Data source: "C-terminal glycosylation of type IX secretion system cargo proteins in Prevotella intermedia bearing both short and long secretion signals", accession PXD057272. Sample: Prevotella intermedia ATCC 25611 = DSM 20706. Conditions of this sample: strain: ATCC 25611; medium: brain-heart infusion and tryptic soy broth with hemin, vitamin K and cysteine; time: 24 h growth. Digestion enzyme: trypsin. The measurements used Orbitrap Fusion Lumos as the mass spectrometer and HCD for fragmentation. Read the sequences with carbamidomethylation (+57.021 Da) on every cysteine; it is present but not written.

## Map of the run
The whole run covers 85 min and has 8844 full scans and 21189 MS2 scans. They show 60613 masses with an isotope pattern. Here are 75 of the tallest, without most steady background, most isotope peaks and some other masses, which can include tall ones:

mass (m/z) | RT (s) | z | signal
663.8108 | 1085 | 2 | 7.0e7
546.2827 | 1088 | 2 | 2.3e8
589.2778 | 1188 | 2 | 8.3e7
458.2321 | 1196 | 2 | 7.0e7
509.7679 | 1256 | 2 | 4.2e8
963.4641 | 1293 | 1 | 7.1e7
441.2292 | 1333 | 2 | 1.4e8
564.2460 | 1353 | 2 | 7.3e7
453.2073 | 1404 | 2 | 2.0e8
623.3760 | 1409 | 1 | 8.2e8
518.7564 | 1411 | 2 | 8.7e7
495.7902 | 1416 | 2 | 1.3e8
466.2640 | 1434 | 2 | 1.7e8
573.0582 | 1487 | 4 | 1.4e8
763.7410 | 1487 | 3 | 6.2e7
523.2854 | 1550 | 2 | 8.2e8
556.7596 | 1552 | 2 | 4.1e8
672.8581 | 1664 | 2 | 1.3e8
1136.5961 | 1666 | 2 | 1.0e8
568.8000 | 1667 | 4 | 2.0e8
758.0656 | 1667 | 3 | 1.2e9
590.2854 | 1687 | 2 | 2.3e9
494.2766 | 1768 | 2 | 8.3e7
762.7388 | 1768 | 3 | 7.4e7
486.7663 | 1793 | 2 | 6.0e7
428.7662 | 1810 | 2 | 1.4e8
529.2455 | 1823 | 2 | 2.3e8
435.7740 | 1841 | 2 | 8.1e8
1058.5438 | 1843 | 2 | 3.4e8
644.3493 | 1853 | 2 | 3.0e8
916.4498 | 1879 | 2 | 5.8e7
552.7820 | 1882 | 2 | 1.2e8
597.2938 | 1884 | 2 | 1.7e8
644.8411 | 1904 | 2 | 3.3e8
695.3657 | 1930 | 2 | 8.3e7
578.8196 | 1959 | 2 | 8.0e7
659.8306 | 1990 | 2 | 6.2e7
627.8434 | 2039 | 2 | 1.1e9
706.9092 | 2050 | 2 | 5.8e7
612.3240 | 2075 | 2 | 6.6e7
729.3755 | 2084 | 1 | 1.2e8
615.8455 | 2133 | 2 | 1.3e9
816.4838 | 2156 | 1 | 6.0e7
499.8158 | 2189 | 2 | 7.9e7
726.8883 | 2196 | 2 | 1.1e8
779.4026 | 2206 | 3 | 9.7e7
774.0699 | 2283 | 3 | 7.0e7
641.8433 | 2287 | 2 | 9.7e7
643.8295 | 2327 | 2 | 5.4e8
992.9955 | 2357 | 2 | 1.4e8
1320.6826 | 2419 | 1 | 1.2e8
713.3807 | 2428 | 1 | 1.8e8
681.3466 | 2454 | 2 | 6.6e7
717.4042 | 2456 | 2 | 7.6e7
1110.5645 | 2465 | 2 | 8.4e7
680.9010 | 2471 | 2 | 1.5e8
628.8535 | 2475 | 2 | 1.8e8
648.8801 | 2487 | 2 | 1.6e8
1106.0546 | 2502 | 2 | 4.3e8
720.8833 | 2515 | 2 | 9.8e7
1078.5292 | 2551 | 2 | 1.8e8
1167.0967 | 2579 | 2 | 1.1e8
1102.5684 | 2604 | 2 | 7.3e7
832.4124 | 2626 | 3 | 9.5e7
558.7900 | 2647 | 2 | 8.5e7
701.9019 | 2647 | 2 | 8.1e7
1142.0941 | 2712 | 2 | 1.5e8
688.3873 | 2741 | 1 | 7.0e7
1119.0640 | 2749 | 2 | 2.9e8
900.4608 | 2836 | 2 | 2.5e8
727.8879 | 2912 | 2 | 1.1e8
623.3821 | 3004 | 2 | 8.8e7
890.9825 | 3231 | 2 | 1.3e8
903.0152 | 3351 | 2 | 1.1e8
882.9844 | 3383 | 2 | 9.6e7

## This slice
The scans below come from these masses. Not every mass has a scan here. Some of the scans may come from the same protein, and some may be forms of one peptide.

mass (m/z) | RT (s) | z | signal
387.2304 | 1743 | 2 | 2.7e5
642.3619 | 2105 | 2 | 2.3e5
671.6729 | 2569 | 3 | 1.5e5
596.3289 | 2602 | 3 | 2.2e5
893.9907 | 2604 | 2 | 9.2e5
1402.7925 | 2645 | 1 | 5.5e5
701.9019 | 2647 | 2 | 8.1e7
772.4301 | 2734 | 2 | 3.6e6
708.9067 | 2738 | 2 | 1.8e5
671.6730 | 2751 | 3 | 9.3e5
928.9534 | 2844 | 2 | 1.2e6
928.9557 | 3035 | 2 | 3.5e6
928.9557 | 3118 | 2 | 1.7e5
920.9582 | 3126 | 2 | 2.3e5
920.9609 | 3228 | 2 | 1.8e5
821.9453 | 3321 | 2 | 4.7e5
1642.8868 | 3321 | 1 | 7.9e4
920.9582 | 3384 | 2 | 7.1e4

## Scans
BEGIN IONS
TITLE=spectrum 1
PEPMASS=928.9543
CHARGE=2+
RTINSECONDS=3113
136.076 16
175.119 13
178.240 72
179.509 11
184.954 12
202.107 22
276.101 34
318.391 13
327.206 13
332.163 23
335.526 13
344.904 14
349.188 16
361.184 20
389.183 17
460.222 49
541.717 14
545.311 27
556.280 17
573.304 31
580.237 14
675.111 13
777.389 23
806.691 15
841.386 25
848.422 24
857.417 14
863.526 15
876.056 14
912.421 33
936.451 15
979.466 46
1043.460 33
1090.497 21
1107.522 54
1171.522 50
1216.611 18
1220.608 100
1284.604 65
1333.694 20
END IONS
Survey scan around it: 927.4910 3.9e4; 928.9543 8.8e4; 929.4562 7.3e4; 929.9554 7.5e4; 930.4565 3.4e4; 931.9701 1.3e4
Interpreted peaks:
y(11)-64 1220.608
y(11) 1284.604
y(10)-64 1107.522
y(10) 1171.522
b(4) 460.222
y(9)-64 979.466
internal AGM(ox) 276.101
y(8) 912.421
y(9) 1043.460
b(5) 573.304
a(5) 545.311
y(7) 841.386
y(8)-64 848.422
b(3) 332.163
y(7)-64 777.389
y(3) 361.184
y(12)-64 1333.694
internal M(ox)QI 389.183
b(5)-17 556.280
imm. Y 136.076
y(1) 175.119
Shortlist:
1) LAM(ox)QIIQMAGM(ox)YLGER (firm, 99%)
Source protein: DUF4840 domain-containing protein (CLI71_02015, A0A2A6EIA7)

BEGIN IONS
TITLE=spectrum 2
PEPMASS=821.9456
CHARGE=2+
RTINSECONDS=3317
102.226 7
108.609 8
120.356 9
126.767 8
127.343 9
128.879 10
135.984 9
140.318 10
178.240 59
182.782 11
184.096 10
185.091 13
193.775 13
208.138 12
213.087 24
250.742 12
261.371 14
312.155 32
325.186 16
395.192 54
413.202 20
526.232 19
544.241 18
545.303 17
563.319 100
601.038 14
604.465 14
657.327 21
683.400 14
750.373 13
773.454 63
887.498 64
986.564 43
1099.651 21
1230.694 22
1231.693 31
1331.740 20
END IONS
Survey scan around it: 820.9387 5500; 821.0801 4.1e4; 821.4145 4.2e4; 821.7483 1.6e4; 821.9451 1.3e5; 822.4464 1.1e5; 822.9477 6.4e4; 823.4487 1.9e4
Interpreted peaks:
y(5) 563.319
y(8) 887.498
y(7) 773.454
b(4)-18 395.192
y(9) 986.564
b(3) 312.155
y(11) M+1 1231.693
b(2) 213.087
y(11) 1230.694
y(10) 1099.651
b(6) 657.327
b(4) 413.202
y(12) 1331.740
b(5)-18 526.232
b(5) 544.241
y(5)-18 545.303
internal NPL 325.186
a(2) 185.091
Shortlist:
1) DPVTMLVNPLPATFK (firm, 99%)
Source protein: DUF4840 domain-containing protein (CLI71_02015, A0A2A6EIA7)

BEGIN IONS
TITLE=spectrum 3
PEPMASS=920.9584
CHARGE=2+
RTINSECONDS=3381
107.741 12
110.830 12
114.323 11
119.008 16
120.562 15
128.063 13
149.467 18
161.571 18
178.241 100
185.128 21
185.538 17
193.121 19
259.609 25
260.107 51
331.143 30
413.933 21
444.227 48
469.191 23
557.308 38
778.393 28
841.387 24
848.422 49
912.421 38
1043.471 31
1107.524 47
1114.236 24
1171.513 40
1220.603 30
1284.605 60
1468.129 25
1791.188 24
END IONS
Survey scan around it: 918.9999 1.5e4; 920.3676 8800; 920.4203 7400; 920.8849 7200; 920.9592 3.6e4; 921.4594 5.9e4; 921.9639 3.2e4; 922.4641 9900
Relative to scan 1, this peptide measures about 15.99 Da lighter. Shared peaks include scan 1's y(7), y(8), y(9), y(10) and y(11). Moved by the same mass: scan 1's b(4) to 444.227, b(5) to 557.308.
Interpreted peaks:
y(11) 1284.605
internal MAG 260.107
y(8)-64 848.422
b(4) 444.227
y(10)-64 1107.524
y(10) 1171.513
b(5) 557.308
y(8) 912.421
y(9) 1043.471
internal AMQ 331.143
y(11)-64 1220.603
y(7) 841.387
b(2) 185.128
Shortlist:
1) LAMQIIQMAGM(ox)YLGER (good, 90%)
Source protein: DUF4840 domain-containing protein (CLI71_02015, A0A2A6EIA7)

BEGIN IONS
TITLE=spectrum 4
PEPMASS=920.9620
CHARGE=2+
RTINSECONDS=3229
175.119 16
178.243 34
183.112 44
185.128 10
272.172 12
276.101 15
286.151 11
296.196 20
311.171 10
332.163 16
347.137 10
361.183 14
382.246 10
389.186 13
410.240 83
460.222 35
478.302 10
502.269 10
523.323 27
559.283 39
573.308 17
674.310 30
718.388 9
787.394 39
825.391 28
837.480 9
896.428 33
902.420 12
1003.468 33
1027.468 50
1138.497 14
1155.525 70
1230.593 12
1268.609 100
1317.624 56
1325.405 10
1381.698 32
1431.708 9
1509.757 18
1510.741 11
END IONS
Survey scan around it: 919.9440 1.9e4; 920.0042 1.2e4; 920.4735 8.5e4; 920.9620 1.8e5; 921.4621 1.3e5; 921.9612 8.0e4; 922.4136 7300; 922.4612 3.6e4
Against scan 1, this peptide measures about 15.98 Da lighter. Shared peaks include that scan's b(3), b(4), b(5), y(1) and y(3). Shifted by that mass: that scan's y(7) to 825.391, y(8) to 896.428, y(9) to 1027.468, y(10) to 1155.525, y(11) to 1268.609.
Interpreted peaks:
y(11) 1268.609
y(10) 1155.525
y(9) 1027.468
b(4) 460.222
y(8) 896.428
y(12) 1381.698
y(7) 825.391
y(13) 1509.757
b(5) 573.308
b(3) 332.163
y(1) 175.119
internal M(ox)Q 276.101
y(3) 361.183
y(10)-17 1138.497
internal M(ox)QI 389.186
y(2)-18 286.151
b(2) 185.128
internal M(ox)QII 502.269
internal AM(ox)Q 347.137
Shortlist:
1) LAM(ox)QIIQMAGMYLGER (firm, 99%)
Source protein: DUF4840 domain-containing protein (CLI71_02015, A0A2A6EIA7)

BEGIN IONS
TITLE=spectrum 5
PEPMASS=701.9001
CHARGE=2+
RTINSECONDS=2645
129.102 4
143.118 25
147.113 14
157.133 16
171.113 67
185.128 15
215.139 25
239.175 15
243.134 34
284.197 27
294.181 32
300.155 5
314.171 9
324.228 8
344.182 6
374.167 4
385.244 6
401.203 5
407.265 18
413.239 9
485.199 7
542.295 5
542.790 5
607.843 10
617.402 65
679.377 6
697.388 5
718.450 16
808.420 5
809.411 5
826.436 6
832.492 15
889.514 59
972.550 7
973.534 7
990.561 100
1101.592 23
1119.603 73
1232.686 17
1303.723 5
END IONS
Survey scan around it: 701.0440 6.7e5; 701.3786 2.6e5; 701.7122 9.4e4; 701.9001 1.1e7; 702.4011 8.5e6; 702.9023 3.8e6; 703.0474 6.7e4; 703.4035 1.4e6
Interpreted peaks:
y(9) 990.561
y(10) 1119.603
b(2) 171.113
y(5) 617.402
y(8) 889.514
internal IE 243.134
y(2) 294.181
b(3) 284.197
internal IE-28 215.139
a(2) 143.118
y(10)-18 1101.592
y(3) 407.265
y(11) 1232.686
y(6) 718.450
internal AI-28 157.133
internal AI 185.128
y(7) 832.492
y(1) 147.113
y(11)-18^2+ 607.843
b(4) 413.239
internal AIE 314.171
internal PLL 324.228
y(9)-17 973.534
y(9)-18 972.550
internal IET 344.182
a(4) 385.244
internal IETG 401.203
y(12) 1303.723
y(1)-18 129.102
internal TGNT 374.167
Shortlist:
1) VAIETGNTPLLFK (firm, 99%)
Source protein: DUF4840 domain-containing protein (CLI71_02015, A0A2A6EIA7)

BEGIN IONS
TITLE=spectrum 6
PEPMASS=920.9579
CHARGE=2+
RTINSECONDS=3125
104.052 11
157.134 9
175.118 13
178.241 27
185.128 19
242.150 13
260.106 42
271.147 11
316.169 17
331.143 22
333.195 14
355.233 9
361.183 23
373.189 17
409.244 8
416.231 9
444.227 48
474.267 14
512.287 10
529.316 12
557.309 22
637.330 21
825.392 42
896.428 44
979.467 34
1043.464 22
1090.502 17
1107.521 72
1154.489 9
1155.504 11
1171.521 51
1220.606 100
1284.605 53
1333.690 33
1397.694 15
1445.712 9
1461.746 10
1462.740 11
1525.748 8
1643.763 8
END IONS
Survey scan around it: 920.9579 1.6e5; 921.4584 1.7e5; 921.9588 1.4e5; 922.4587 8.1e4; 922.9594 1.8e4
Same precursor as scan 3, but 4 min earlier. A modification may sit on another residue here, which would move the fragments between the two sites. Shared peaks include scan 3's b(2), b(4), b(5), y(9), y(10) and y(11).
Interpreted peaks:
y(11)-64 1220.606
y(10)-64 1107.521
y(11) 1284.605
y(10) 1171.521
b(4) 444.227
y(8) 896.428
y(7) 825.392
internal MQ 260.106
y(9)-64 979.467
y(12)-64 1333.690
y(3) 361.183
b(5) 557.309
internal AMQ 331.143
y(9) 1043.464
y(5) 637.330
b(2) 185.128
b(3) 316.169
internal MQI 373.189
y(12) 1397.694
y(4) 474.267
y(1) 175.118
internal QI 242.150
a(5) 529.316
y(13)-64 M+1 1462.740
imm. M 104.052
y(13)-64 1461.746
internal QII 355.233
a(4) 416.231
y(10)-17 1154.489
a(2) 157.134
y(13) 1525.748
Shortlist:
1) LAMQIIQM(ox)AGMYLGER (firm, 99%)
Source protein: DUF4840 domain-containing protein (CLI71_02015, A0A2A6EIA7)

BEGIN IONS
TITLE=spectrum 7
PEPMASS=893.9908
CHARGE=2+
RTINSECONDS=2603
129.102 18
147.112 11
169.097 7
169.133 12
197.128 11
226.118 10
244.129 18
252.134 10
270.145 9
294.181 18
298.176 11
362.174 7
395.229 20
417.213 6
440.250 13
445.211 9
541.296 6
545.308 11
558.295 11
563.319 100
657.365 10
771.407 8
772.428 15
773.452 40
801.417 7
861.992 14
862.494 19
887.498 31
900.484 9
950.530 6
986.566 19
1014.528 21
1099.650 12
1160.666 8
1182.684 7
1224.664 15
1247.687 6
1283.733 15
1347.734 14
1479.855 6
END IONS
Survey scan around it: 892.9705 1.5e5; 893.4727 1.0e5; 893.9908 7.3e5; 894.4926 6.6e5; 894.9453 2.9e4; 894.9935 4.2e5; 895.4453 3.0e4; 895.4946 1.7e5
Relative to scan 2, this peptide measures about 144.09 Da heavier. The peaks in common include scan 2's y(5), y(7), y(8), y(9) and y(10). Moved by the same mass: that scan's b(6) to 801.417 (b(7) here).
Interpreted peaks:
y(5) 563.319
y(7) 773.452
y(8) 887.498
b(9) 1014.528
y(3) 395.229
precursor-64^2+ M+1 862.494
y(9) 986.566
b(2) 244.129
y(1)-18 129.102
y(2) 294.181
y(14)^2+ 772.428
b(11) 1224.664
y(12)-64 1283.733
y(12) 1347.734
precursor-64^2+ 861.992
b(4) 440.250
internal PV-28 169.133
y(10) 1099.650
y(1) 147.112
internal PVTM(ox)L 558.295
y(5)-18 545.308
internal PV 197.128
internal PVT 298.176
b(2)-18 226.118
internal PAT-18 252.134
internal PVTM(ox)LV 657.365
internal PVTM(ox) 445.211
internal PAT 270.145
b(8) 900.484
b(11)-64 1160.666
internal PA 169.097
y(11)-64 1182.684
internal TM(ox)L 362.174
b(7) 801.417
y(14)-64 1479.855
b(5) 541.296
internal PATF 417.213
b(9)-64 950.530
Shortlist:
1) KDPVTM(ox)LVNPLPATFK (firm, 99%)
Source protein: DUF4840 domain-containing protein (CLI71_02015, A0A2A6EIA7)

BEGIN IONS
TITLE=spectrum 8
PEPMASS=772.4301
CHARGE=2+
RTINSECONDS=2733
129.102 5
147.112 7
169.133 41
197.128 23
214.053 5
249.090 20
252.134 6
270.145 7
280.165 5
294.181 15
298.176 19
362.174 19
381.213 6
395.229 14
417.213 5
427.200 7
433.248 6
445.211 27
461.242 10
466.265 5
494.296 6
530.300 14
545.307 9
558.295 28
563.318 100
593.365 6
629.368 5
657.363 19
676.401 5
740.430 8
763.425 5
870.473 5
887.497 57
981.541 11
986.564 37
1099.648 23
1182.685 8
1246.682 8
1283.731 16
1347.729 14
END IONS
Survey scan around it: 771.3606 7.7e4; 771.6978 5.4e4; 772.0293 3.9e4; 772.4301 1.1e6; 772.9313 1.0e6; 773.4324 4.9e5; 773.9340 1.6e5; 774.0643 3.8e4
Against scan 7, the neutral mass is about 243.12 Da lighter. The peaks in common include scan 7's y(1), y(2), y(3), y(5), y(8), y(9), y(10) and y(12). Moved by the same mass: scan 7's b(4) to 197.128 (b(2) here), b(5) to 298.176 (b(3) here), b(7) to 558.295 (b(5) here), b(8) to 657.363 (b(6) here), b(11) to 981.541 (b(9) here).
Interpreted peaks:
y(5) 563.318
y(8) 887.497
a(2) 169.133
y(9) 986.564
b(5) 558.295
b(4) 445.211
b(2) 197.128
y(10) 1099.648
internal TM(ox) 249.090
b(3) 298.176
b(6) 657.363
internal TM(ox)L 362.174
y(12)-64 1283.731
y(2) 294.181
y(12) 1347.729
y(3) 395.229
a(5) 530.300
b(9) 981.541
internal VTM(ox)L 461.242
y(5)-18 545.307
y(11) 1246.682
y(11)-64 1182.685
precursor-64^2+ 740.430
b(4)-18 427.200
internal PAT 270.145
y(1) 147.112
internal PAT-18 252.134
b(4)-64 381.213
b(5)-64 494.296
b(6)-64 593.365
y(8)-17 870.473
y(6) 676.401
precursor-18^2+ 763.425
b(3)-18 280.165
a(4) 417.213
y(1)-18 129.102
a(6) 629.368
y(4) 466.265
Shortlist:
1) PVTM(ox)LVNPLPATFK (firm, 98%)
Source protein: DUF4840 domain-containing protein (CLI71_02015, A0A2A6EIA7)

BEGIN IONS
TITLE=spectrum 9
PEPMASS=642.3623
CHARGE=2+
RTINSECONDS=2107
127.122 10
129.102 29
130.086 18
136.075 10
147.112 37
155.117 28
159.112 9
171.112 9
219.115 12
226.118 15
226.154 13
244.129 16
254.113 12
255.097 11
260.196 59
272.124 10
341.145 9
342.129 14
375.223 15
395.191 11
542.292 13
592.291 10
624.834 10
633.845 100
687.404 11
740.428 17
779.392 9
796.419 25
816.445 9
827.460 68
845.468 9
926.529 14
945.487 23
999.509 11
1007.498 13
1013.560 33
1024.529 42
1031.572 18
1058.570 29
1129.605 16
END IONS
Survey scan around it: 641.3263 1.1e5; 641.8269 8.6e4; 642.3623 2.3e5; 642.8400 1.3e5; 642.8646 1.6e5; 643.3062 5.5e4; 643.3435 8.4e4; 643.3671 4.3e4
Interpreted peaks:
precursor-17^2+ 633.845
y(2) 260.196
b(10) 1024.529
y(1) 147.112
y(1)-18 129.102
y(10) 1058.570
b(1) 155.117
b(8) 796.419
y(9) 945.487
y(1)-17 130.086
y(11) 1129.605
y(3) 375.223
b(2) 226.154
b(10)-17 1007.498
y(7) 687.404
a(1) 127.122
y(8) 816.445
b(8)-17 779.392
Shortlist:
1) (+26)-KAIEEAGAIDLK (good, 90%)
Source protein: DUF4840 domain-containing protein (CLI71_02015, A0A2A6EIA7)

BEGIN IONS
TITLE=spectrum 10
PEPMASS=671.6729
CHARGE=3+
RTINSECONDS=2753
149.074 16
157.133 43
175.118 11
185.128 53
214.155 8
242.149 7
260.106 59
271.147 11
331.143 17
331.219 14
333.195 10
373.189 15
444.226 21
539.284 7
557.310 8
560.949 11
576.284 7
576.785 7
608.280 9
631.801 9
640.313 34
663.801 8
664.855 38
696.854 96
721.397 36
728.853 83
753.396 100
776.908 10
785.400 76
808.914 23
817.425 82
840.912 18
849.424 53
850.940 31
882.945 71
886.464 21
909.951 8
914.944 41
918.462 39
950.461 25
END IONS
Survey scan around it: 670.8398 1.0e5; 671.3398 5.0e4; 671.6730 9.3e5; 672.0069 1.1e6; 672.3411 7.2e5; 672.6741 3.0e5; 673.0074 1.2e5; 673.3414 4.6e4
Against scan 3, this peptide measures about 172.09 Da heavier. The peaks in common include scan 3's b(2), b(4) and b(5).
Interpreted peaks:
y(13)-64^2+ 753.396
y(12)-64^2+ 696.854
y(12)^2+ 728.853
y(14)-64^2+ 817.425
y(13)^2+ 785.400
y(15)-64^2+ 882.945
y(14)^2+ 849.424
b(2) 185.128
a(2) 157.133
y(15)^2+ 914.944
y(16)-64^2+ 918.462
y(16)^2+ 950.461
b(4) 444.226
y(14)-17^2+ 840.912
internal AMQ 331.143
internal MQI 373.189
y(2) 331.219
y(1) 175.118
y(10)^2+ 608.280
b(5) 557.310
y(11)-17^2+ 663.801
y(10)-64^2+ M+1 576.785
y(10)-64^2+ 576.284
Shortlist:
1) LAMQIIQM(ox)AGM(ox)YLGERR (firm, 99%)
Source protein: DUF4840 domain-containing protein (CLI71_02015, A0A2A6EIA7)

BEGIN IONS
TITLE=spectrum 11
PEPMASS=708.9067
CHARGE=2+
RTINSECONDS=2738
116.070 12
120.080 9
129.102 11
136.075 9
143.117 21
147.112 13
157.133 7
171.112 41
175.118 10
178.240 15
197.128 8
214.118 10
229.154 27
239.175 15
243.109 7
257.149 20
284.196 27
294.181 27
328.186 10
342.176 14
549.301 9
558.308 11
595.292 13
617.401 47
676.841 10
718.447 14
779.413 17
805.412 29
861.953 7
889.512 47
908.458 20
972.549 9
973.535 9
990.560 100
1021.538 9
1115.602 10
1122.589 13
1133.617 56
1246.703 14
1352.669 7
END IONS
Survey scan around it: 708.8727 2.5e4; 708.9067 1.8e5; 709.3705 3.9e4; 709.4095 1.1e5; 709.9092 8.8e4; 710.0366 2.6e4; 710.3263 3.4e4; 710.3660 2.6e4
Against scan 5, the neutral mass is about 14.01 Da heavier. Shared peaks include that scan's b(2), b(3), y(1), y(2), y(5), y(6), y(8) and y(9). Moved by the same mass: that scan's y(10) to 1133.617, y(11) to 1246.703.
Interpreted peaks:
y(9) 990.560
y(10) 1133.617
y(8) 889.512
y(5) 617.401
b(2) 171.112
internal IE(me)-28 229.154
y(2) 294.181
b(3) 284.196
a(2) 143.117
internal IE(me) 257.149
y(11) 1246.703
y(6) 718.447
y(1) 147.112
y(1)-18 129.102
y(10)-18^2+ 558.308
y(10)-18 1115.602
internal AIE(me) 328.186
imm. F 120.080
y(9)-18 972.549
y(9)-17 973.535
Shortlist:
1) VAIE(me)TGNTPLLFK (good, 90%)
Source protein: DUF4840 domain-containing protein (CLI71_02015, A0A2A6EIA7)

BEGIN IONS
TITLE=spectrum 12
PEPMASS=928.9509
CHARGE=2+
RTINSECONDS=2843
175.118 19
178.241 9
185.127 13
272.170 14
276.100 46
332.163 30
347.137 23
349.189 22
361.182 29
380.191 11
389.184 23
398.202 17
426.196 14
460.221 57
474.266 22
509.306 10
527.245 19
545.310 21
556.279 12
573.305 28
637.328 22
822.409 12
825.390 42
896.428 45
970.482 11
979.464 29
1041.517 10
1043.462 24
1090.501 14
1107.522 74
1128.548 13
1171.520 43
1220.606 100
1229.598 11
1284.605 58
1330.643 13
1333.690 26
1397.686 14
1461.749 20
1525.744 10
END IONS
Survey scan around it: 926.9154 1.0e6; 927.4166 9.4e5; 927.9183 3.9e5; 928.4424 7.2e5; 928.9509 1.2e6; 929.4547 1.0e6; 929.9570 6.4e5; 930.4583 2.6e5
Same precursor as scan 1, but 5 min earlier. A modification may sit on another residue here, which would move the fragments between the two sites. The peaks in common include that scan's b(3), b(4), b(5), y(1), y(3), y(9), y(10) and y(11).
Interpreted peaks:
y(11)-64 1220.606
y(10)-64 1107.522
y(11) 1284.605
b(4) 460.221
internal M(ox)Q 276.100
y(8) 896.428
y(10) 1171.520
y(7) 825.390
b(3) 332.163
y(3) 361.182
y(9)-64 979.464
b(5) 573.305
y(12)-64 1333.690
y(9) 1043.462
internal AM(ox)Q 347.137
internal M(ox)QI 389.184
y(4) 474.266
y(5) 637.328
a(5) 545.310
y(13)-64 1461.749
y(1) 175.118
y(12) 1397.686
b(2) 185.127
b(5)-17 556.279
b(5)-64 509.306
y(13) 1525.744
Shortlist:
1) LAM(ox)QIIQM(ox)AGMYLGER (firm, 99%)
Source protein: DUF4840 domain-containing protein (CLI71_02015, A0A2A6EIA7)

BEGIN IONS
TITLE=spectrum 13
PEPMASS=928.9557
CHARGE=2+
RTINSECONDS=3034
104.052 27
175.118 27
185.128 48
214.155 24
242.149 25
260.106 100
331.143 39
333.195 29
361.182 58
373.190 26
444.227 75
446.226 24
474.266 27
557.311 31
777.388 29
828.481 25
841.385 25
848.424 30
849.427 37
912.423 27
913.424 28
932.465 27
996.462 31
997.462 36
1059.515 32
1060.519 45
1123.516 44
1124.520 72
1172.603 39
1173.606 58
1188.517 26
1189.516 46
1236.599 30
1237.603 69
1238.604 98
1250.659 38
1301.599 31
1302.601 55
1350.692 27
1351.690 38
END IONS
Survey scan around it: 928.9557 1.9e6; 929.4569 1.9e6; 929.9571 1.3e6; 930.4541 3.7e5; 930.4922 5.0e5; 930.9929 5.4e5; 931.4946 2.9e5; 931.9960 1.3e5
Same precursor as scan 1. A modification may sit on another residue here, which would move the fragments between the two sites. The peaks in common include that scan's y(1), y(3), y(7) and y(8).
Interpreted peaks:
b(4) 444.227
y(3) 361.182
b(2) 185.128
y(10)-64 1123.516
internal AMQ 331.143
b(5) 557.311
y(11)-64 1236.599
y(8)-64 848.424
y(7)-64 777.388
y(8) M+1 913.424
y(4) 474.266
y(8) 912.423
imm. M 104.052
y(1) 175.118
internal MQI 373.190
y(7) 841.385
Shortlist:
1) LAMQIIQM(ox)AGM(ox)YLGER (firm, 99%)
Source protein: DUF4840 domain-containing protein (CLI71_02015, A0A2A6EIA7)

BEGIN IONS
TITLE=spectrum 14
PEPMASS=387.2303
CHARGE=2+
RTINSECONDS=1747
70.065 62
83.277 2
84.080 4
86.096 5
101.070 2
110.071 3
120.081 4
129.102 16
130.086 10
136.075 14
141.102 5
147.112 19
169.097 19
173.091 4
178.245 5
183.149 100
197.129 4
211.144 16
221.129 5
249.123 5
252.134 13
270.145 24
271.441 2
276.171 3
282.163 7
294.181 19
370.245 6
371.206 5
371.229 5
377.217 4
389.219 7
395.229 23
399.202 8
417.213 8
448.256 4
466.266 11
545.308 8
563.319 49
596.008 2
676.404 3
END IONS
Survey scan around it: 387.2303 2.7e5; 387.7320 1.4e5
Relative to scan 8, this peptide measures about 770.40 Da lighter. The peaks in common include that scan's y(1), y(2), y(3), y(4), y(5) and y(6). Moved by the same mass: that scan's b(9) to 211.144 (b(2) here).
Interpreted peaks:
a(2) 183.149
imm. P 70.065
y(5) 563.319
internal PAT 270.145
y(3) 395.229
internal PA 169.097
y(2) 294.181
y(1) 147.112
y(1)-18 129.102
b(2) 211.144
internal PAT-18 252.134
y(4) 466.266
y(1)-17 130.086
y(5)-18 545.308
internal PATF 417.213
y(5)^2+ 282.163
internal TF 249.123
internal TF-28 221.129
imm. L/I 86.096
internal PA-28 141.102
internal AT 173.091
imm. K-17 84.080
imm. F 120.081
y(3)-18 377.217
y(4)-18 448.256
y(6) 676.404
y(2)-18 276.171
Shortlist:
1) PLPATFK (firm, 99%)
Source protein: DUF4840 domain-containing protein (CLI71_02015, A0A2A6EIA7)

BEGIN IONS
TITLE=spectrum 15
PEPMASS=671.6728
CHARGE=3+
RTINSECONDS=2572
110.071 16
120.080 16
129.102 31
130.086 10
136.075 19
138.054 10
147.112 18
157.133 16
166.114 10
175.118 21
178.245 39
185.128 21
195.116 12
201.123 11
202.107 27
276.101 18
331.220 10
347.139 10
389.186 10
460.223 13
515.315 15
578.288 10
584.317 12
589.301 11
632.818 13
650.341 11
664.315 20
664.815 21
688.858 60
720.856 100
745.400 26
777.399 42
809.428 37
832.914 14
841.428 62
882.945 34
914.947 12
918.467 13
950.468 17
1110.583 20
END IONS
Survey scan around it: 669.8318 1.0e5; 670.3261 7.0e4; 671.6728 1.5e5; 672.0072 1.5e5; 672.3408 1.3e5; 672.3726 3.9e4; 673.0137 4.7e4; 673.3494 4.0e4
Same precursor as scan 10, but 3 min earlier. A modification may sit on another residue here, which would move the fragments between the two sites. Recurring here: that scan's b(2), y(1), y(2), y(15)^2+ and y(16)^2+.
Interpreted peaks:
y(12)^2+ 720.856
y(14)^2+ 841.428
y(12)-64^2+ 688.858
y(13)^2+ 777.399
y(14)-64^2+ 809.428
y(15)-64^2+ 882.945
y(13)-64^2+ 745.400
y(1) 175.118
y(11)^2+ M+1 664.815
b(2) 185.128
y(11)^2+ 664.315
imm. Y 136.075
internal M(ox)Q 276.101
y(16)^2+ 950.468
a(2) 157.133
y(14)-17^2+ 832.914
y(16)-64^2+ 918.467
b(4) 460.223
y(15)^2+ 914.947
precursor-64^3+ 650.341
y(2)^2+ 166.114
y(2) 331.220
internal M(ox)QI 389.186
internal AM(ox)Q 347.139
Shortlist:
1) LAM(ox)QIIQM(ox)AGMYLGERR (fair, 65%)
2) LAM(ox)QIIQMAGM(ox)YLGERR (speculative, 35%)
Source protein: DUF4840 domain-containing protein (CLI71_02015, A0A2A6EIA7)

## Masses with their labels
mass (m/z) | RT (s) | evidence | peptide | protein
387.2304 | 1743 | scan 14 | PLPATFK | DUF4840 domain-containing protein (A0A2A6EIA7)
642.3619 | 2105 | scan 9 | (+26)-KAIEEAGAIDLK | DUF4840 domain-containing protein (A0A2A6EIA7)
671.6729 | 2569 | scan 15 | LAM(ox)QIIQM(ox)AGMYLGERR (site uncertain) | DUF4840 domain-containing protein (A0A2A6EIA7)
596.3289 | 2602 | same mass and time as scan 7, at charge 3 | KDPVTM(ox)LVNPLPATFK | DUF4840 domain-containing protein (A0A2A6EIA7)
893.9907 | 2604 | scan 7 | KDPVTM(ox)LVNPLPATFK | DUF4840 domain-containing protein (A0A2A6EIA7)
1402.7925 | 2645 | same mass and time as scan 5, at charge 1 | VAIETGNTPLLFK | DUF4840 domain-containing protein (A0A2A6EIA7)
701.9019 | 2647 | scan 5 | VAIETGNTPLLFK | DUF4840 domain-containing protein (A0A2A6EIA7)
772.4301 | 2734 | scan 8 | PVTM(ox)LVNPLPATFK | DUF4840 domain-containing protein (A0A2A6EIA7)
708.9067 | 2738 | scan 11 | VAIE(me)TGNTPLLFK | DUF4840 domain-containing protein (A0A2A6EIA7)
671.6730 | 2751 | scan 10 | LAMQIIQM(ox)AGM(ox)YLGERR | DUF4840 domain-containing protein (A0A2A6EIA7)
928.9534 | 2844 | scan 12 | LAM(ox)QIIQM(ox)AGMYLGER | DUF4840 domain-containing protein (A0A2A6EIA7)
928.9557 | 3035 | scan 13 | LAMQIIQM(ox)AGM(ox)YLGER | DUF4840 domain-containing protein (A0A2A6EIA7)
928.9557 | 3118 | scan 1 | LAM(ox)QIIQMAGM(ox)YLGER | DUF4840 domain-containing protein (A0A2A6EIA7)
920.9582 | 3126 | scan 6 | LAMQIIQM(ox)AGMYLGER | DUF4840 domain-containing protein (A0A2A6EIA7)
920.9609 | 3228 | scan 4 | LAM(ox)QIIQMAGMYLGER | DUF4840 domain-containing protein (A0A2A6EIA7)
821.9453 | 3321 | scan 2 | DPVTMLVNPLPATFK | DUF4840 domain-containing protein (A0A2A6EIA7)
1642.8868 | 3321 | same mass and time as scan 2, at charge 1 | DPVTMLVNPLPATFK | DUF4840 domain-containing protein (A0A2A6EIA7)
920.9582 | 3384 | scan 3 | LAMQIIQMAGM(ox)YLGER | DUF4840 domain-containing protein (A0A2A6EIA7)

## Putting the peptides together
- Scans 1, 2, 3, 4, 5, 6, 7, 8, 9, 10, 11, 12, 13, 14 and 15: 8 peptides of DUF4840 domain-containing protein (CLI71_02015, A0A2A6EIA7). These scans cover residues 103-114, 122-137 and 168-197 of its 200 residues.